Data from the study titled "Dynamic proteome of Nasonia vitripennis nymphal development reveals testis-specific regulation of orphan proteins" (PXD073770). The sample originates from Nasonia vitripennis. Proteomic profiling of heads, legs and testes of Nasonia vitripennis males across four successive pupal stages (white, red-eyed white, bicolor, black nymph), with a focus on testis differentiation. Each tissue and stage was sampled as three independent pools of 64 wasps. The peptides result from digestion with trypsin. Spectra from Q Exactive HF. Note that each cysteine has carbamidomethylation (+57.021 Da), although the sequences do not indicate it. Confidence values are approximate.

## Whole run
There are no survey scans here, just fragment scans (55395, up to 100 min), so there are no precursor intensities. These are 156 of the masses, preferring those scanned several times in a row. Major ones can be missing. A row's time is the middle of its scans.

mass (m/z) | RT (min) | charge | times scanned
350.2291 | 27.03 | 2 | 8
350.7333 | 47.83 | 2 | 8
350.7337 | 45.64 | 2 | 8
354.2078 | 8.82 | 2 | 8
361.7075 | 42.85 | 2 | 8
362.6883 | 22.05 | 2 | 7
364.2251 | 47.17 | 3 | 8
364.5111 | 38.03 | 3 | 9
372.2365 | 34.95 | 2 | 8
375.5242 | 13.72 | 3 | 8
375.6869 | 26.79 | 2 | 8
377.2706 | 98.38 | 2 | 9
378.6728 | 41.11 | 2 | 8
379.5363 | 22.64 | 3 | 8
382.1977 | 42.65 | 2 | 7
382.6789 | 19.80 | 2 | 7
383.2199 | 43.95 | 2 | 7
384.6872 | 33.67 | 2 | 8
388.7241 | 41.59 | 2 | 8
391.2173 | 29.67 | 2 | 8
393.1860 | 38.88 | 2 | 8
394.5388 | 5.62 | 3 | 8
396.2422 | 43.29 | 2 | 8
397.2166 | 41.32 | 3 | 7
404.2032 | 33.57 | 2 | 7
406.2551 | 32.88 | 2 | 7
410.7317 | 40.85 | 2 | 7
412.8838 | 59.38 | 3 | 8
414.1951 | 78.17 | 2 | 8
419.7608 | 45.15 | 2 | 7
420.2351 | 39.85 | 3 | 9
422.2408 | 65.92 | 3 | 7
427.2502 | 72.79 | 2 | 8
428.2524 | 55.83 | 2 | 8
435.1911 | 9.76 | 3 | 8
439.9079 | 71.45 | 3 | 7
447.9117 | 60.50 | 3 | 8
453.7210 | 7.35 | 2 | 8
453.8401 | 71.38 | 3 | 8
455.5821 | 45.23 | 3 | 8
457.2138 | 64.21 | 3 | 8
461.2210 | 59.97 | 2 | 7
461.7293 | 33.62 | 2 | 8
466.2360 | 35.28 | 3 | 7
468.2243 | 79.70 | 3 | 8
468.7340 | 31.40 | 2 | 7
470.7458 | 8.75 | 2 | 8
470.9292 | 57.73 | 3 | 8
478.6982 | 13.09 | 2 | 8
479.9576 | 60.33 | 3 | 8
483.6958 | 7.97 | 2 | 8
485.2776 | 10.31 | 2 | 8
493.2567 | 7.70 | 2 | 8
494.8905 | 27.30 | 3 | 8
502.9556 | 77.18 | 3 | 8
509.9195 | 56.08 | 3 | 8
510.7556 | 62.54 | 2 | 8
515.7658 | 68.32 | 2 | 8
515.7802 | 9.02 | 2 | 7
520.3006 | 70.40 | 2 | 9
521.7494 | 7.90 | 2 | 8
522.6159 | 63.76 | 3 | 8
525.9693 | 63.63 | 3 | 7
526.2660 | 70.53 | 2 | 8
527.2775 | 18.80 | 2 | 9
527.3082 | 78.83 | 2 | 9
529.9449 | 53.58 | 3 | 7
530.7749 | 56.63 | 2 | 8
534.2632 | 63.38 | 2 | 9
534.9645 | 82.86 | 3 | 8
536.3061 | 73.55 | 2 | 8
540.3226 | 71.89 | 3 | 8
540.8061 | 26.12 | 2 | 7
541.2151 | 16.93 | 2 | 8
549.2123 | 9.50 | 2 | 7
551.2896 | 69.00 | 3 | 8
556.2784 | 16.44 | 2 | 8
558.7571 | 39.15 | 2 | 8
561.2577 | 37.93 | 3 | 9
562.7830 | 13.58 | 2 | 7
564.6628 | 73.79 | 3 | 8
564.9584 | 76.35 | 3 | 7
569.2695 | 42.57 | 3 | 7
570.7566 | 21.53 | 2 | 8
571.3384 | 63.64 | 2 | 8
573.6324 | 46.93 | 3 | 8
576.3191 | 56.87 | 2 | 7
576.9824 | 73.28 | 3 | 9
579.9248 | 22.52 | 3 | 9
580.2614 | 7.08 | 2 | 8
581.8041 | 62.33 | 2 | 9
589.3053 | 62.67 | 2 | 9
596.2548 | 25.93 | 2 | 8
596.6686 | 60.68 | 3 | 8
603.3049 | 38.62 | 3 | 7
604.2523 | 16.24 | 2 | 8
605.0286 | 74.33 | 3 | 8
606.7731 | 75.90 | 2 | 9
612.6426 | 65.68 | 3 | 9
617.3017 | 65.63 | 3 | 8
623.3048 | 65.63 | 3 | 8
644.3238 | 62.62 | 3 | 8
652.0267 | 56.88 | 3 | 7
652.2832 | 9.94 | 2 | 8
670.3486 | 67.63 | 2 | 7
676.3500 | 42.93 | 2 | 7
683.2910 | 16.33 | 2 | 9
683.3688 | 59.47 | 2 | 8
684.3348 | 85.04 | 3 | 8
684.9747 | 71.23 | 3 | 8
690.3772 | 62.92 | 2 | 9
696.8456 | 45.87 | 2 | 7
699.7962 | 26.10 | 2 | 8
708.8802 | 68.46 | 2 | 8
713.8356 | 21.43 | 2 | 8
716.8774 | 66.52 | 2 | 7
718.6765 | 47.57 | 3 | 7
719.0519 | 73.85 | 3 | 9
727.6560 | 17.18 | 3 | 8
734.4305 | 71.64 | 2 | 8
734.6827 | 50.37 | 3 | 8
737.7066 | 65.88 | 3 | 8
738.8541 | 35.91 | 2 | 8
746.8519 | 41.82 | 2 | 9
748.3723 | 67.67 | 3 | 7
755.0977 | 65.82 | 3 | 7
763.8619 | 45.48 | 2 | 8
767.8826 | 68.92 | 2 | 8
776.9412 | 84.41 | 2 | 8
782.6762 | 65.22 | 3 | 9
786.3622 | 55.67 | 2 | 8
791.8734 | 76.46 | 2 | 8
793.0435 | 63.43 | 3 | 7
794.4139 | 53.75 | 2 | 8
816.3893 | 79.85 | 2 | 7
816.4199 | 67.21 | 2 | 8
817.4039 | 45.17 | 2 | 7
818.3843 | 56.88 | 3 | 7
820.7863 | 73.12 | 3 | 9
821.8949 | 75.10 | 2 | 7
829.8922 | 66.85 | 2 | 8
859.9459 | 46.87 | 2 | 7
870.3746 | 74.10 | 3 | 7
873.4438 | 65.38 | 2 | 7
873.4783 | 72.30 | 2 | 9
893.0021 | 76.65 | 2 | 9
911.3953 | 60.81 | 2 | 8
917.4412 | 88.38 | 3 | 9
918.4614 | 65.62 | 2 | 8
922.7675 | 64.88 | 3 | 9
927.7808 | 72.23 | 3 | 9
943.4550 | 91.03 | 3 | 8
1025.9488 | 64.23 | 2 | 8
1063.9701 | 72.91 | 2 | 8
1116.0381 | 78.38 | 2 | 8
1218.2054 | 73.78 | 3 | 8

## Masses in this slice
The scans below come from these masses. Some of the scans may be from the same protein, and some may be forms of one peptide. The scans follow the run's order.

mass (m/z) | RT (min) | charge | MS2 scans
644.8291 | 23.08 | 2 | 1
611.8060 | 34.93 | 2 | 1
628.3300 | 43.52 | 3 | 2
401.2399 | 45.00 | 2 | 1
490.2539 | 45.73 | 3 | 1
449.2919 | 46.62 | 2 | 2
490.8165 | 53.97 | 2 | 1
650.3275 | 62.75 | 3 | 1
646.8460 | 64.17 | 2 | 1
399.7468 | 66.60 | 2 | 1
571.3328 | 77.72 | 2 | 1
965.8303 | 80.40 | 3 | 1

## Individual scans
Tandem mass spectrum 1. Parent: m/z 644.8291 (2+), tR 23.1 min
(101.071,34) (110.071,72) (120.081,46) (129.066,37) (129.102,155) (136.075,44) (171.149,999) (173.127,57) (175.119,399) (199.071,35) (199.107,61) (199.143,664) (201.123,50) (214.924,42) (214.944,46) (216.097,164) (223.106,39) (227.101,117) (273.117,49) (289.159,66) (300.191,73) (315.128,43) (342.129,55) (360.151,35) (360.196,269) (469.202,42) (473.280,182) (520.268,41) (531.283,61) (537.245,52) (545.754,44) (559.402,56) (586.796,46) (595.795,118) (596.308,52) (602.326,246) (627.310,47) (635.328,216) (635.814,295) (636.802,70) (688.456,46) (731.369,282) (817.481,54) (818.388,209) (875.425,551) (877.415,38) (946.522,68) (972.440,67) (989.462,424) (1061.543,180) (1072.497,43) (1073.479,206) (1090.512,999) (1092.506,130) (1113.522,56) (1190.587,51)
Peptide candidates:
#1 VVTNGSEEIANR (prob. 0.99)
Peak labels:
- 175.119: y1
- 289.159: y2
- 360.196: y3
- 473.280: y4
- 602.326: y5
- 731.369: y6
- 818.388: y7
- 875.425: y8
- 989.462: y9
- 1090.512: y10
- 545.754: y10^2
- 199.143: b2
- 300.191: b3
- 972.440: y9-NH3
- 1072.497: y10-H2O
- 1073.479: y10-NH3
- 537.245: y10-NH3^2
- 171.149: a2
- 635.814: precursor-H2O^2
- 173.127: internal VT-CO
- 201.123: internal VT
- 216.097: internal TN
- 273.117: internal TNG
- 360.151: internal TNGS

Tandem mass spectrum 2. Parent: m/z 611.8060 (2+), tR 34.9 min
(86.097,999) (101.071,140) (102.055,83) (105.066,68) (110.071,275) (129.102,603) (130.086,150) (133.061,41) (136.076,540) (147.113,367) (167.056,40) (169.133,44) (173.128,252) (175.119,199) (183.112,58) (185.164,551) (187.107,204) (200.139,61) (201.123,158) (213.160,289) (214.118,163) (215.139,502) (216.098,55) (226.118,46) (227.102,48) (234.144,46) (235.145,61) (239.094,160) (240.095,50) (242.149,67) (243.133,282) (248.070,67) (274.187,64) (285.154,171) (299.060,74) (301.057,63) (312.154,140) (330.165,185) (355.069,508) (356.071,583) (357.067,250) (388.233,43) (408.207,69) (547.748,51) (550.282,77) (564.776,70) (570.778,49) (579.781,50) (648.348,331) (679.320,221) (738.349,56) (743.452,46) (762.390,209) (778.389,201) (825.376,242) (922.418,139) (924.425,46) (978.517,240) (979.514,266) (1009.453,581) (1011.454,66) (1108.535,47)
Peptide candidates:
#1 LVSCNPYNVR picked at isotope +1 (prob. 0.99)
Peak labels:
- 175.119: y1
- 274.187: y2
- 388.233: y3
- 648.348: y5
- 762.390: y6
- 922.418: y7
- 1009.453: y8
- 1108.535: y9
- 213.160: b2
- 185.164: a2
- 86.097: L/I immonium
- 136.076: Y immonium

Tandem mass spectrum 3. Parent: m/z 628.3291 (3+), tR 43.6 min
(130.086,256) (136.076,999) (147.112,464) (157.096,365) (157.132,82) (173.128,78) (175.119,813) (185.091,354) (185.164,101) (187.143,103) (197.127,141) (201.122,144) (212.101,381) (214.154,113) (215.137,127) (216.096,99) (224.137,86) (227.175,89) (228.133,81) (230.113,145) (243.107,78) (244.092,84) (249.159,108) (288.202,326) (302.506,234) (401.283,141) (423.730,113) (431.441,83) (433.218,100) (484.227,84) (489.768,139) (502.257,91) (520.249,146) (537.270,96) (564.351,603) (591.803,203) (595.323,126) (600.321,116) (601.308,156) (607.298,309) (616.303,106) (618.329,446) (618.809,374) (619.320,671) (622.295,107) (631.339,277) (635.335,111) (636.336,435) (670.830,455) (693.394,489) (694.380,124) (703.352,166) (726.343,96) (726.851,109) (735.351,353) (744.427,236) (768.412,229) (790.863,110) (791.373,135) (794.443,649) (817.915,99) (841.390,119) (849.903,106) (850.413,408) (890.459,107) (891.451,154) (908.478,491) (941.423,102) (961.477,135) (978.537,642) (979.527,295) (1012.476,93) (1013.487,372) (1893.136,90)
Peptide candidates:
#1 QALHSVPNQNTEYILR (prob. 0.99)
Peak labels:
- 175.119: y1
- 288.202: y2
- 401.283: y3
- 564.351: y4
- 693.394: y5
- 794.443: y6
- 908.478: y7
- 537.270: b5
- 636.336: b6
- 890.459: y7-H2O
- 891.451: y7-NH3
- 433.218: b4-NH3
- 520.249: b5-NH3
- 618.329: b6-H2O
- 619.320: b6-NH3
- 136.076: Y immonium

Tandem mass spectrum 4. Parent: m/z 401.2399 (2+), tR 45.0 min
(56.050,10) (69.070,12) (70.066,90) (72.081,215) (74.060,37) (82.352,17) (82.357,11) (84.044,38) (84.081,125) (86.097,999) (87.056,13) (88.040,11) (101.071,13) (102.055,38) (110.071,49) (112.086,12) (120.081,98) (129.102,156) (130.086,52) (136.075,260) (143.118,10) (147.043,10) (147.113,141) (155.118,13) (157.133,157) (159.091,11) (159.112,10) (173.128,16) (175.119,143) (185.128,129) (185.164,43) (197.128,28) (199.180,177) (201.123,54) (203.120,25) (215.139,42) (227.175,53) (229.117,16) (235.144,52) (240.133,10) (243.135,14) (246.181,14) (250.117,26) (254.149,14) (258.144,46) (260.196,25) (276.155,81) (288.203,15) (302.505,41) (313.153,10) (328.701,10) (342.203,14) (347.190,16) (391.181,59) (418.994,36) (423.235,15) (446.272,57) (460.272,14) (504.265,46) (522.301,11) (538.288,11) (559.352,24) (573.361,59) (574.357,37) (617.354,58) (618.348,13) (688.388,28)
Peptide candidates:
#1 LALLDEK (prob. 0.99)
Peak labels:
- 147.113: y1
- 276.155: y2
- 391.181: y3
- 504.265: y4
- 617.354: y5
- 688.388: y6
- 185.128: b2
- 129.102: y1-H2O
- 130.086: y1-NH3
- 258.144: y2-H2O
- 157.133: a2
- 199.180: internal LL-CO
- 201.123: internal LD-CO
- 227.175: internal LL
- 229.117: internal LD
- 342.203: internal LLD
- 84.044: E-H2O immonium
- 84.081: K-NH3 immonium
- 86.097: L/I immonium
- 88.040: D immonium
- 102.055: E immonium

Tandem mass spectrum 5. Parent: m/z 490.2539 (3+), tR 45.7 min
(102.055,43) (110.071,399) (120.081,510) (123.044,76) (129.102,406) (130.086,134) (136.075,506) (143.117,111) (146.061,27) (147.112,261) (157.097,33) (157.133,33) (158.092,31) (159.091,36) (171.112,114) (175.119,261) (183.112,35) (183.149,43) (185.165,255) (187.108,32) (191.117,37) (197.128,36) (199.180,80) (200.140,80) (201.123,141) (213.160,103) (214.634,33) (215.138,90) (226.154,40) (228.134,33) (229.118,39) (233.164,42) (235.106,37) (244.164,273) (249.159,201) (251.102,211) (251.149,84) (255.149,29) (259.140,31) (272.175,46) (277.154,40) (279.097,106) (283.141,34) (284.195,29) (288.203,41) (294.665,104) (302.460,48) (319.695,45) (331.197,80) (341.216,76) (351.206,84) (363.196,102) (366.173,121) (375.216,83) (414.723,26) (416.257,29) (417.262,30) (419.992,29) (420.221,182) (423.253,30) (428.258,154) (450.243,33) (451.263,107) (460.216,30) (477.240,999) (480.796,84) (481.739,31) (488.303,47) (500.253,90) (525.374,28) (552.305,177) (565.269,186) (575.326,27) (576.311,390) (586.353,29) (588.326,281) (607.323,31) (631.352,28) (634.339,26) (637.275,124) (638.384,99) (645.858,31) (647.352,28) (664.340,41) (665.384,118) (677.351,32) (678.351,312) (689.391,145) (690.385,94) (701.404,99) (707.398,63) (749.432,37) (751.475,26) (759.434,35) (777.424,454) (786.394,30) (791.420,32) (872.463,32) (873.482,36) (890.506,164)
Peptide candidates:
#1 ILGGSYSDQKICK (prob. 0.90)
Peak labels:
- 147.112: y1
- 420.221: y3
- 791.420: y6
- 284.195: b3
- 341.216: b4
- 428.258: b5
- 678.351: b7
- 129.102: y1-H2O
- 130.086: y1-NH3
- 199.180: a2
- 136.075: Y immonium

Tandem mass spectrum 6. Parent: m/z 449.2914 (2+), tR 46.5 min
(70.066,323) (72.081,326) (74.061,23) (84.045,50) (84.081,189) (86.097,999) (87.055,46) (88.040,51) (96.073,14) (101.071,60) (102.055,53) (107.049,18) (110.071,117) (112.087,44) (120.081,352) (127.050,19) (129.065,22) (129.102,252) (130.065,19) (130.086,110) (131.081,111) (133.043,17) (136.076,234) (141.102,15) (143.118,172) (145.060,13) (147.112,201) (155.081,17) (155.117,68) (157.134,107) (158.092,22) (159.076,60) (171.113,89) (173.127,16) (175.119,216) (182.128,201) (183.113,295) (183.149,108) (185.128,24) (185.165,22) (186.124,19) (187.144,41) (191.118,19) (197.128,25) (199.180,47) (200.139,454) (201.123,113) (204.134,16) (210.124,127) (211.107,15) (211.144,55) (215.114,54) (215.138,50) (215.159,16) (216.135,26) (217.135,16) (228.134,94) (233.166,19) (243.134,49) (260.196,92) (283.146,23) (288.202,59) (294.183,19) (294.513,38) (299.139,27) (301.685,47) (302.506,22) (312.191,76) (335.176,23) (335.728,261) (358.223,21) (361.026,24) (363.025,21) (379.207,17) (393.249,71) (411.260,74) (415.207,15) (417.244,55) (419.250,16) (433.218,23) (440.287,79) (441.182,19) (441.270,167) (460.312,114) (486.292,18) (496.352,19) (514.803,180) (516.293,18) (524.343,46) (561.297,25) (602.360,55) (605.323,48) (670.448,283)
Peptide candidates:
#1 QVPITVLK (prob. 0.85)
#2 another sequence or form (prob. 0.15)
Peak labels:
- 147.112: y1
- 260.196: y2
- 460.312: y4
- 670.448: y6
- 335.728: y6^2
- 228.134: b2
- 129.102: y1-H2O
- 130.086: y1-NH3
- 210.124: b2-H2O
- 211.107: b2-NH3
- 101.071: a1
- 200.139: a2
- 440.287: precursor-H2O^2
- 173.127: internal TV-CO
- 183.113: internal TV-H2O
- 183.149: internal PI-CO
- 187.144: internal IT-CO
- 197.128: internal VP
- 201.123: internal TV
- 211.144: internal PI
- 215.138: internal IT
- 294.183: internal PIT-H2O
- 312.191: internal PIT
- 411.260: internal VPIT
- 524.343: internal PITVL
- 70.066: P immonium
- 72.081: V immonium
- 74.061: T immonium
- 84.045: Q-NH3 immonium
- 84.081: K-NH3 immonium
- 86.097: L/I immonium

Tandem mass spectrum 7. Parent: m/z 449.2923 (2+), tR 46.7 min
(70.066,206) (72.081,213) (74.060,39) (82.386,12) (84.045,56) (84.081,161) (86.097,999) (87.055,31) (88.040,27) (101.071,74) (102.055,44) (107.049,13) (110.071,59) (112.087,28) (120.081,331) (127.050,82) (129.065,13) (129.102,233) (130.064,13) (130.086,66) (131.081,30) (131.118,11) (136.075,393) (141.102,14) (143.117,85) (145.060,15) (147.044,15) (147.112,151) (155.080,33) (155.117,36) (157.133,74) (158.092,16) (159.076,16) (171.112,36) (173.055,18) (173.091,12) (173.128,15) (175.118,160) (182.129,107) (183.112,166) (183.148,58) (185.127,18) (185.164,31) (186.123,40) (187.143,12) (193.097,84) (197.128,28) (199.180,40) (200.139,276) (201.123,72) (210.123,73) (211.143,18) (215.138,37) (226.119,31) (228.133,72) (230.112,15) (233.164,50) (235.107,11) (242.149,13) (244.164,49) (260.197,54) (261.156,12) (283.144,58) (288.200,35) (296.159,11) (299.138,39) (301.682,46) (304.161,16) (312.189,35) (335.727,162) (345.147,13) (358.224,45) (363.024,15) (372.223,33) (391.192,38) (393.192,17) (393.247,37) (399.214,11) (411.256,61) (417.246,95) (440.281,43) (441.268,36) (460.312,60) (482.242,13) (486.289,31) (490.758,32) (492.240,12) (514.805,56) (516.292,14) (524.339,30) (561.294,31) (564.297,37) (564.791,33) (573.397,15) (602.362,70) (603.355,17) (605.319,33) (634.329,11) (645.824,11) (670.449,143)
The same precursor as scan 6 and at about the same time. The peaks in common include scan 6's b2, y1, y2, y4, y6 and y6^2.
Peptide candidates:
#1 QVPITVLK (prob. 0.98)
Peak labels:
- 147.112: y1
- 260.197: y2
- 460.312: y4
- 573.397: y5
- 670.449: y6
- 335.727: y6^2
- 228.133: b2
- 129.102: y1-H2O
- 130.086: y1-NH3
- 210.123: b2-H2O
- 101.071: a1
- 200.139: a2
- 440.281: precursor-H2O^2
- 312.189: internal PIT
- 411.256: internal VPIT
- 524.339: internal PITVL
- 70.066: P immonium
- 72.081: V immonium
- 74.060: T immonium
- 84.045: Q-NH3 immonium
- 84.081: K-NH3 immonium
- 86.097: L/I immonium

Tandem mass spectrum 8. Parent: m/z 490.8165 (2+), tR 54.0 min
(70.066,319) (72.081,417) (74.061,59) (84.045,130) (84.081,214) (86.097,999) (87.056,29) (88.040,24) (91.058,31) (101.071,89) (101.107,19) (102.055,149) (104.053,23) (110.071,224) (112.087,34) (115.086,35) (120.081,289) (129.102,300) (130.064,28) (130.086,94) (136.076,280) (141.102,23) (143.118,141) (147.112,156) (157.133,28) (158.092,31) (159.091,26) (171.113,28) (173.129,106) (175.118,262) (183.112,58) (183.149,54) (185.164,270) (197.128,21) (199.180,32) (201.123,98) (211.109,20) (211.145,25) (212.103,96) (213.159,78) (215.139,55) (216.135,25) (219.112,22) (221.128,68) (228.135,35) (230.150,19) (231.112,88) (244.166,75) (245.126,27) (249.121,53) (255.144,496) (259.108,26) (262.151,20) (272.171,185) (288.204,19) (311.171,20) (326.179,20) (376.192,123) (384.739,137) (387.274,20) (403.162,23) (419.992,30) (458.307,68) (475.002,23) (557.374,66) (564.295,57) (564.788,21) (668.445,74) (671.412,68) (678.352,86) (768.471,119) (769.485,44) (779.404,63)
Peptide candidates:
#1 VLPNVAVIR (prob. 0.99)
Peak labels:
- 175.118: y1
- 288.204: y2
- 387.274: y3
- 458.307: y4
- 557.374: y5
- 671.412: y6
- 768.471: y7
- 384.739: y7^2
- 213.159: b2
- 158.092: y1-NH3
- 185.164: a2
- 311.171: internal PNV
- 70.066: P immonium
- 72.081: V immonium
- 86.097: L/I immonium
- 87.056: N immonium
- 112.087: R-NH3 immonium

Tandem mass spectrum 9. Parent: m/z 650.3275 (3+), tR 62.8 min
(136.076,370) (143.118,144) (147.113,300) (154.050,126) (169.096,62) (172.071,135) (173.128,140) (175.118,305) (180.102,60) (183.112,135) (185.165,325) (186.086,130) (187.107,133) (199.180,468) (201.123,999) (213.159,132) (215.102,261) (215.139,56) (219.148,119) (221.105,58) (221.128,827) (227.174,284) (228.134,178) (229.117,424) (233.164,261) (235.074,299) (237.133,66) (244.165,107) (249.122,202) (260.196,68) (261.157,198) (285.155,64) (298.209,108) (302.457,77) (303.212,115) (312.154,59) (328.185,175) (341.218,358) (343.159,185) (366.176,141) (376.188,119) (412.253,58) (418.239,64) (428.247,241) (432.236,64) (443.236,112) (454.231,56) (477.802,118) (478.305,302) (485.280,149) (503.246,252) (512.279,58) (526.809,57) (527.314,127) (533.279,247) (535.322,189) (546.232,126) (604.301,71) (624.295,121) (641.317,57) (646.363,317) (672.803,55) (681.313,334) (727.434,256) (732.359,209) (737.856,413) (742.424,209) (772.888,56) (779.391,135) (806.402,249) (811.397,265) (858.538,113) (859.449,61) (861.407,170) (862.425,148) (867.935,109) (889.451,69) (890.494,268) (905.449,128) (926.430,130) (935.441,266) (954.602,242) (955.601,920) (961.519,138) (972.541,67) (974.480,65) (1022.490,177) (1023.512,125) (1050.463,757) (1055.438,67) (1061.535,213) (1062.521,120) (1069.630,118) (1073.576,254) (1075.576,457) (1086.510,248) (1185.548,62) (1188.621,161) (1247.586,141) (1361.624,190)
Peptide candidates:
#1 VDLFINGESLEQADDRK (prob. 0.99)
Peak labels:
- 147.113: y1
- 303.212: y2
- 418.239: y3
- 604.301: y5
- 732.359: y6
- 861.407: y7
- 974.480: y8
- 1247.586: y11
- 624.295: y11^2
- 1361.624: y12
- 681.313: y12^2
- 737.856: y13^2
- 811.397: y14^2
- 867.935: y15^2
- 215.102: b2
- 328.185: b3
- 672.803: y12-NH3^2
- 187.107: a2

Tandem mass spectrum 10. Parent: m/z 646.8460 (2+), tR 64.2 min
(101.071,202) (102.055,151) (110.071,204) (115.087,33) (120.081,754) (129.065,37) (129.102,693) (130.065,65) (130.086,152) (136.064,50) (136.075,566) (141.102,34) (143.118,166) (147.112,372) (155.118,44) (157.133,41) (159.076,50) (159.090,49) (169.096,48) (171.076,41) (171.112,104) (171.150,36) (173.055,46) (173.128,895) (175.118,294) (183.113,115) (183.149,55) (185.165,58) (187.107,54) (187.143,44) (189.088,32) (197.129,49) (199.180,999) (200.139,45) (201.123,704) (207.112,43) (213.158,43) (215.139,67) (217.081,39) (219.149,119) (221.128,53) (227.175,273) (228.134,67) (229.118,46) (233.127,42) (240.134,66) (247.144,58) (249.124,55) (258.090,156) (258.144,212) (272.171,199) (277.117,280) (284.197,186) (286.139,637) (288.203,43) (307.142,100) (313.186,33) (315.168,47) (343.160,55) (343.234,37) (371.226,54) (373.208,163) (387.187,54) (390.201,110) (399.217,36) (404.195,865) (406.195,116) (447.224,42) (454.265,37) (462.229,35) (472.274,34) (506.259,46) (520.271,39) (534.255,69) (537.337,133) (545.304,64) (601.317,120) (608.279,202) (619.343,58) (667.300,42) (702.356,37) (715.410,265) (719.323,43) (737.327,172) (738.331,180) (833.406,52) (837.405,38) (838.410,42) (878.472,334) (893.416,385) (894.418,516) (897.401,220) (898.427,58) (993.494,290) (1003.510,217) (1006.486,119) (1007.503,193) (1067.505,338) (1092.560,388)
Peptide candidates:
#1 TVVDYGLEQLR (prob. 0.99)
Peak labels:
- 175.118: y1
- 288.203: y2
- 545.304: y4
- 715.410: y6
- 878.472: y7
- 993.494: y8
- 1092.560: y9
- 201.123: b2
- 183.113: b2-H2O
- 173.128: a2
- 101.071: Q immonium
- 102.055: E immonium
- 136.075: Y immonium
Probable co-eluting peptide: GDIIGVEGFPCK (2+), giving y1 147.112, b2 173.055, b3 286.139, y2 307.142, y3 404.195, y6 737.327, y8 893.416

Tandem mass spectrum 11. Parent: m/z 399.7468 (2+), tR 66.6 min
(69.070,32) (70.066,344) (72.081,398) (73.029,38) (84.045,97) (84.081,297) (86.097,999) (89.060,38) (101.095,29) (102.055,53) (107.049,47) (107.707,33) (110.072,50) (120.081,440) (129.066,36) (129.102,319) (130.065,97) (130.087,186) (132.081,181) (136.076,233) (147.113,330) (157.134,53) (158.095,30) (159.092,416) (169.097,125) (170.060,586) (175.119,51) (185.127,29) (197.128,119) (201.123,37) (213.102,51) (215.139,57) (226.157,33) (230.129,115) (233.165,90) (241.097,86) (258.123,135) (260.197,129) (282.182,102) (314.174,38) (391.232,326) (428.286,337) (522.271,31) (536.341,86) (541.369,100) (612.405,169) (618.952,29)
Peptide candidates:
#1 WALPALK (prob. 0.99)
Peak labels:
- 147.113: y1
- 260.197: y2
- 428.286: y4
- 541.369: y5
- 612.405: y6
- 258.123: b2
- 129.102: y1-H2O
- 130.087: y1-NH3
- 230.129: a2
- 391.232: precursor-NH3^2
- 157.134: internal AL-CO
- 169.097: internal PA
- 185.127: internal AL
- 282.182: internal ALP
- 70.066: P immonium
- 84.081: K-NH3 immonium
- 86.097: L/I immonium
- 159.092: W immonium

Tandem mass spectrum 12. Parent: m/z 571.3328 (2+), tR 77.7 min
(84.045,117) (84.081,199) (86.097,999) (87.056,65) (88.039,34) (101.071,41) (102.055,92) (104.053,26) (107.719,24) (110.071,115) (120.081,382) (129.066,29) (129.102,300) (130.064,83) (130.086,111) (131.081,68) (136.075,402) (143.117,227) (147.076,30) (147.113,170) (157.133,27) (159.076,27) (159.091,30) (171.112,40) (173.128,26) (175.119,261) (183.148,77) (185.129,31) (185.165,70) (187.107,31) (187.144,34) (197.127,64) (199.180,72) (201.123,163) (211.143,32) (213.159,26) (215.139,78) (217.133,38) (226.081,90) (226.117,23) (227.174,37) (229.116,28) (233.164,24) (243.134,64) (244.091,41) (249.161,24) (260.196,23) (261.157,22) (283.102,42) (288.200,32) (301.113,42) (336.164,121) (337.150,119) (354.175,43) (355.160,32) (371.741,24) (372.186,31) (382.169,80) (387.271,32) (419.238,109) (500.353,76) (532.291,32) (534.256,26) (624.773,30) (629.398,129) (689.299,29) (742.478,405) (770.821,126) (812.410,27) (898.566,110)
Peptide candidates:
#1 ENGVLEIVLR (prob. 0.99)
Peak labels:
- 175.119: y1
- 288.200: y2
- 387.271: y3
- 500.353: y4
- 629.398: y5
- 742.478: y6
- 371.741: y6^2
- 898.566: y8
- 244.091: b2
- 301.113: b3
- 226.081: b2-H2O
- 283.102: b3-H2O
- 382.169: b4-H2O
- 102.055: a1
- 84.045: E-H2O immonium
- 86.097: L/I immonium
- 87.056: N immonium

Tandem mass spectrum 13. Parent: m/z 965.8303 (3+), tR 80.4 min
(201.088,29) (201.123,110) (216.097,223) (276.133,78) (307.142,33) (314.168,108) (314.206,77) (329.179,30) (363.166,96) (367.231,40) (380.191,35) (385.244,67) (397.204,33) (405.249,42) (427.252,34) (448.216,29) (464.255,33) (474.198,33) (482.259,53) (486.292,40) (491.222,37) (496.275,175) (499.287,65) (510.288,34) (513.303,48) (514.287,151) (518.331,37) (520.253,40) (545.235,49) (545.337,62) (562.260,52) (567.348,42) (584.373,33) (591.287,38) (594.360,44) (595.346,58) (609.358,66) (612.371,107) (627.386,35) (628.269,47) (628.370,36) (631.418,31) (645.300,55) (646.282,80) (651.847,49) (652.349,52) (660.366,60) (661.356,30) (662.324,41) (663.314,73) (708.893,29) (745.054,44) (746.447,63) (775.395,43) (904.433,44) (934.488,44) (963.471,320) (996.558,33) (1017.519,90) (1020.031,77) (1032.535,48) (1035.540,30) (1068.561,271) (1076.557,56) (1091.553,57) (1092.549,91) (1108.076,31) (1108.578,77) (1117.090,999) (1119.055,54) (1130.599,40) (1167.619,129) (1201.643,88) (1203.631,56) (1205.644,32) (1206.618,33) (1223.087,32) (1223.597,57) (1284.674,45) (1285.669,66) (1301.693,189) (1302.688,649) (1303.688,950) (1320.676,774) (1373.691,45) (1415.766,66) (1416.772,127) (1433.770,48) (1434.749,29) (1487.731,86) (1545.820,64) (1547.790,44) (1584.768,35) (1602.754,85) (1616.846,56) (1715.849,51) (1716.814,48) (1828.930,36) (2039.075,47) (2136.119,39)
Peptide candidates:
#1 TNFQATPPPILIDNGDAILEDDKIER (prob. 0.99)
Peak labels:
- 545.337: y4
- 660.366: y5
- 775.395: y6
- 904.433: y7
- 1017.519: y8
- 1130.599: y9
- 1201.643: y10
- 1373.691: y12
- 1487.731: y13
- 1602.754: y14
- 1715.849: y15
- 1828.930: y16
- 2039.075: y18
- 1020.031: y18^2
- 2136.119: y19
- 1068.561: y19^2
- 1117.090: y20^2
- 1167.619: y21^2
- 216.097: b2
- 363.166: b3
- 491.222: b4
- 562.260: b5
- 663.314: b6
- 1584.768: y14-H2O
- 1108.076: y20-H2O^2
- 1108.578: y20-NH3^2
- 474.198: b4-NH3
- 545.235: b5-NH3
- 645.300: b6-H2O
- 646.282: b6-NH3
- 405.249: internal PPPI
- 427.252: internal AILE
- 448.216: internal FQAT
- 518.331: internal PPPIL
- 631.418: internal PPPILI

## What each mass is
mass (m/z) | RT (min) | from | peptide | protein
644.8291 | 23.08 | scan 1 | VVTNGSEEIANR | USP domain-containing protein (A0A7M7HDK5)
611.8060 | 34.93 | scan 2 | LVSCNPYNVR picked at isotope +1 | USP domain-containing protein (A0A7M7HDK5)
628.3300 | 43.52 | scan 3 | QALHSVPNQNTEYILR | USP domain-containing protein (A0A7M7HDK5)
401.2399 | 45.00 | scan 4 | LALLDEK | USP domain-containing protein (A0A7M7HDK5)
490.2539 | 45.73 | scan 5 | ILGGSYSDQKICK | USP domain-containing protein (A0A7M7HDK5)
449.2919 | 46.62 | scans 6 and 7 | QVPITVLK | USP domain-containing protein (A0A7M7HDK5)
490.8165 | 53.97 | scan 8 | VLPNVAVIR | Conserved oligomeric Golgi complex subunit 4 (A0A7M7M1N4)
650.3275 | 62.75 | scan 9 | VDLFINGESLEQADDRK | USP domain-containing protein (A0A7M7HDK5)
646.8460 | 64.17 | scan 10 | TVVDYGLEQLR | Conserved oligomeric Golgi complex subunit 4 (A0A7M7M1N4)
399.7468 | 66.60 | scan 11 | WALPALK | USP domain-containing protein (A0A7M7HDK5)
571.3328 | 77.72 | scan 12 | ENGVLEIVLR | USP domain-containing protein (A0A7M7HDK5)
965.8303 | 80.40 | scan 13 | TNFQATPPPILIDNGDAILEDDKIER | CLIC N-terminal domain-containing protein (A0A7M7G2X0)

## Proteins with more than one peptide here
- Scans 1, 2, 3, 4, 5, 6, 7, 9, 11 and 12: 9 peptides of USP domain-containing protein (A0A7M7HDK5). These scans cover residues 76-82, 397-406, 570-576, 781-792, 945-961, 1210-1233, 1749-1761 and 2040-2049 of its 2606 residues.
- Scans 8 and 10: 2 peptides of Conserved oligomeric Golgi complex subunit 4 (A0A7M7M1N4). These scans cover residues 52-60 and 563-573 of its 744 residues.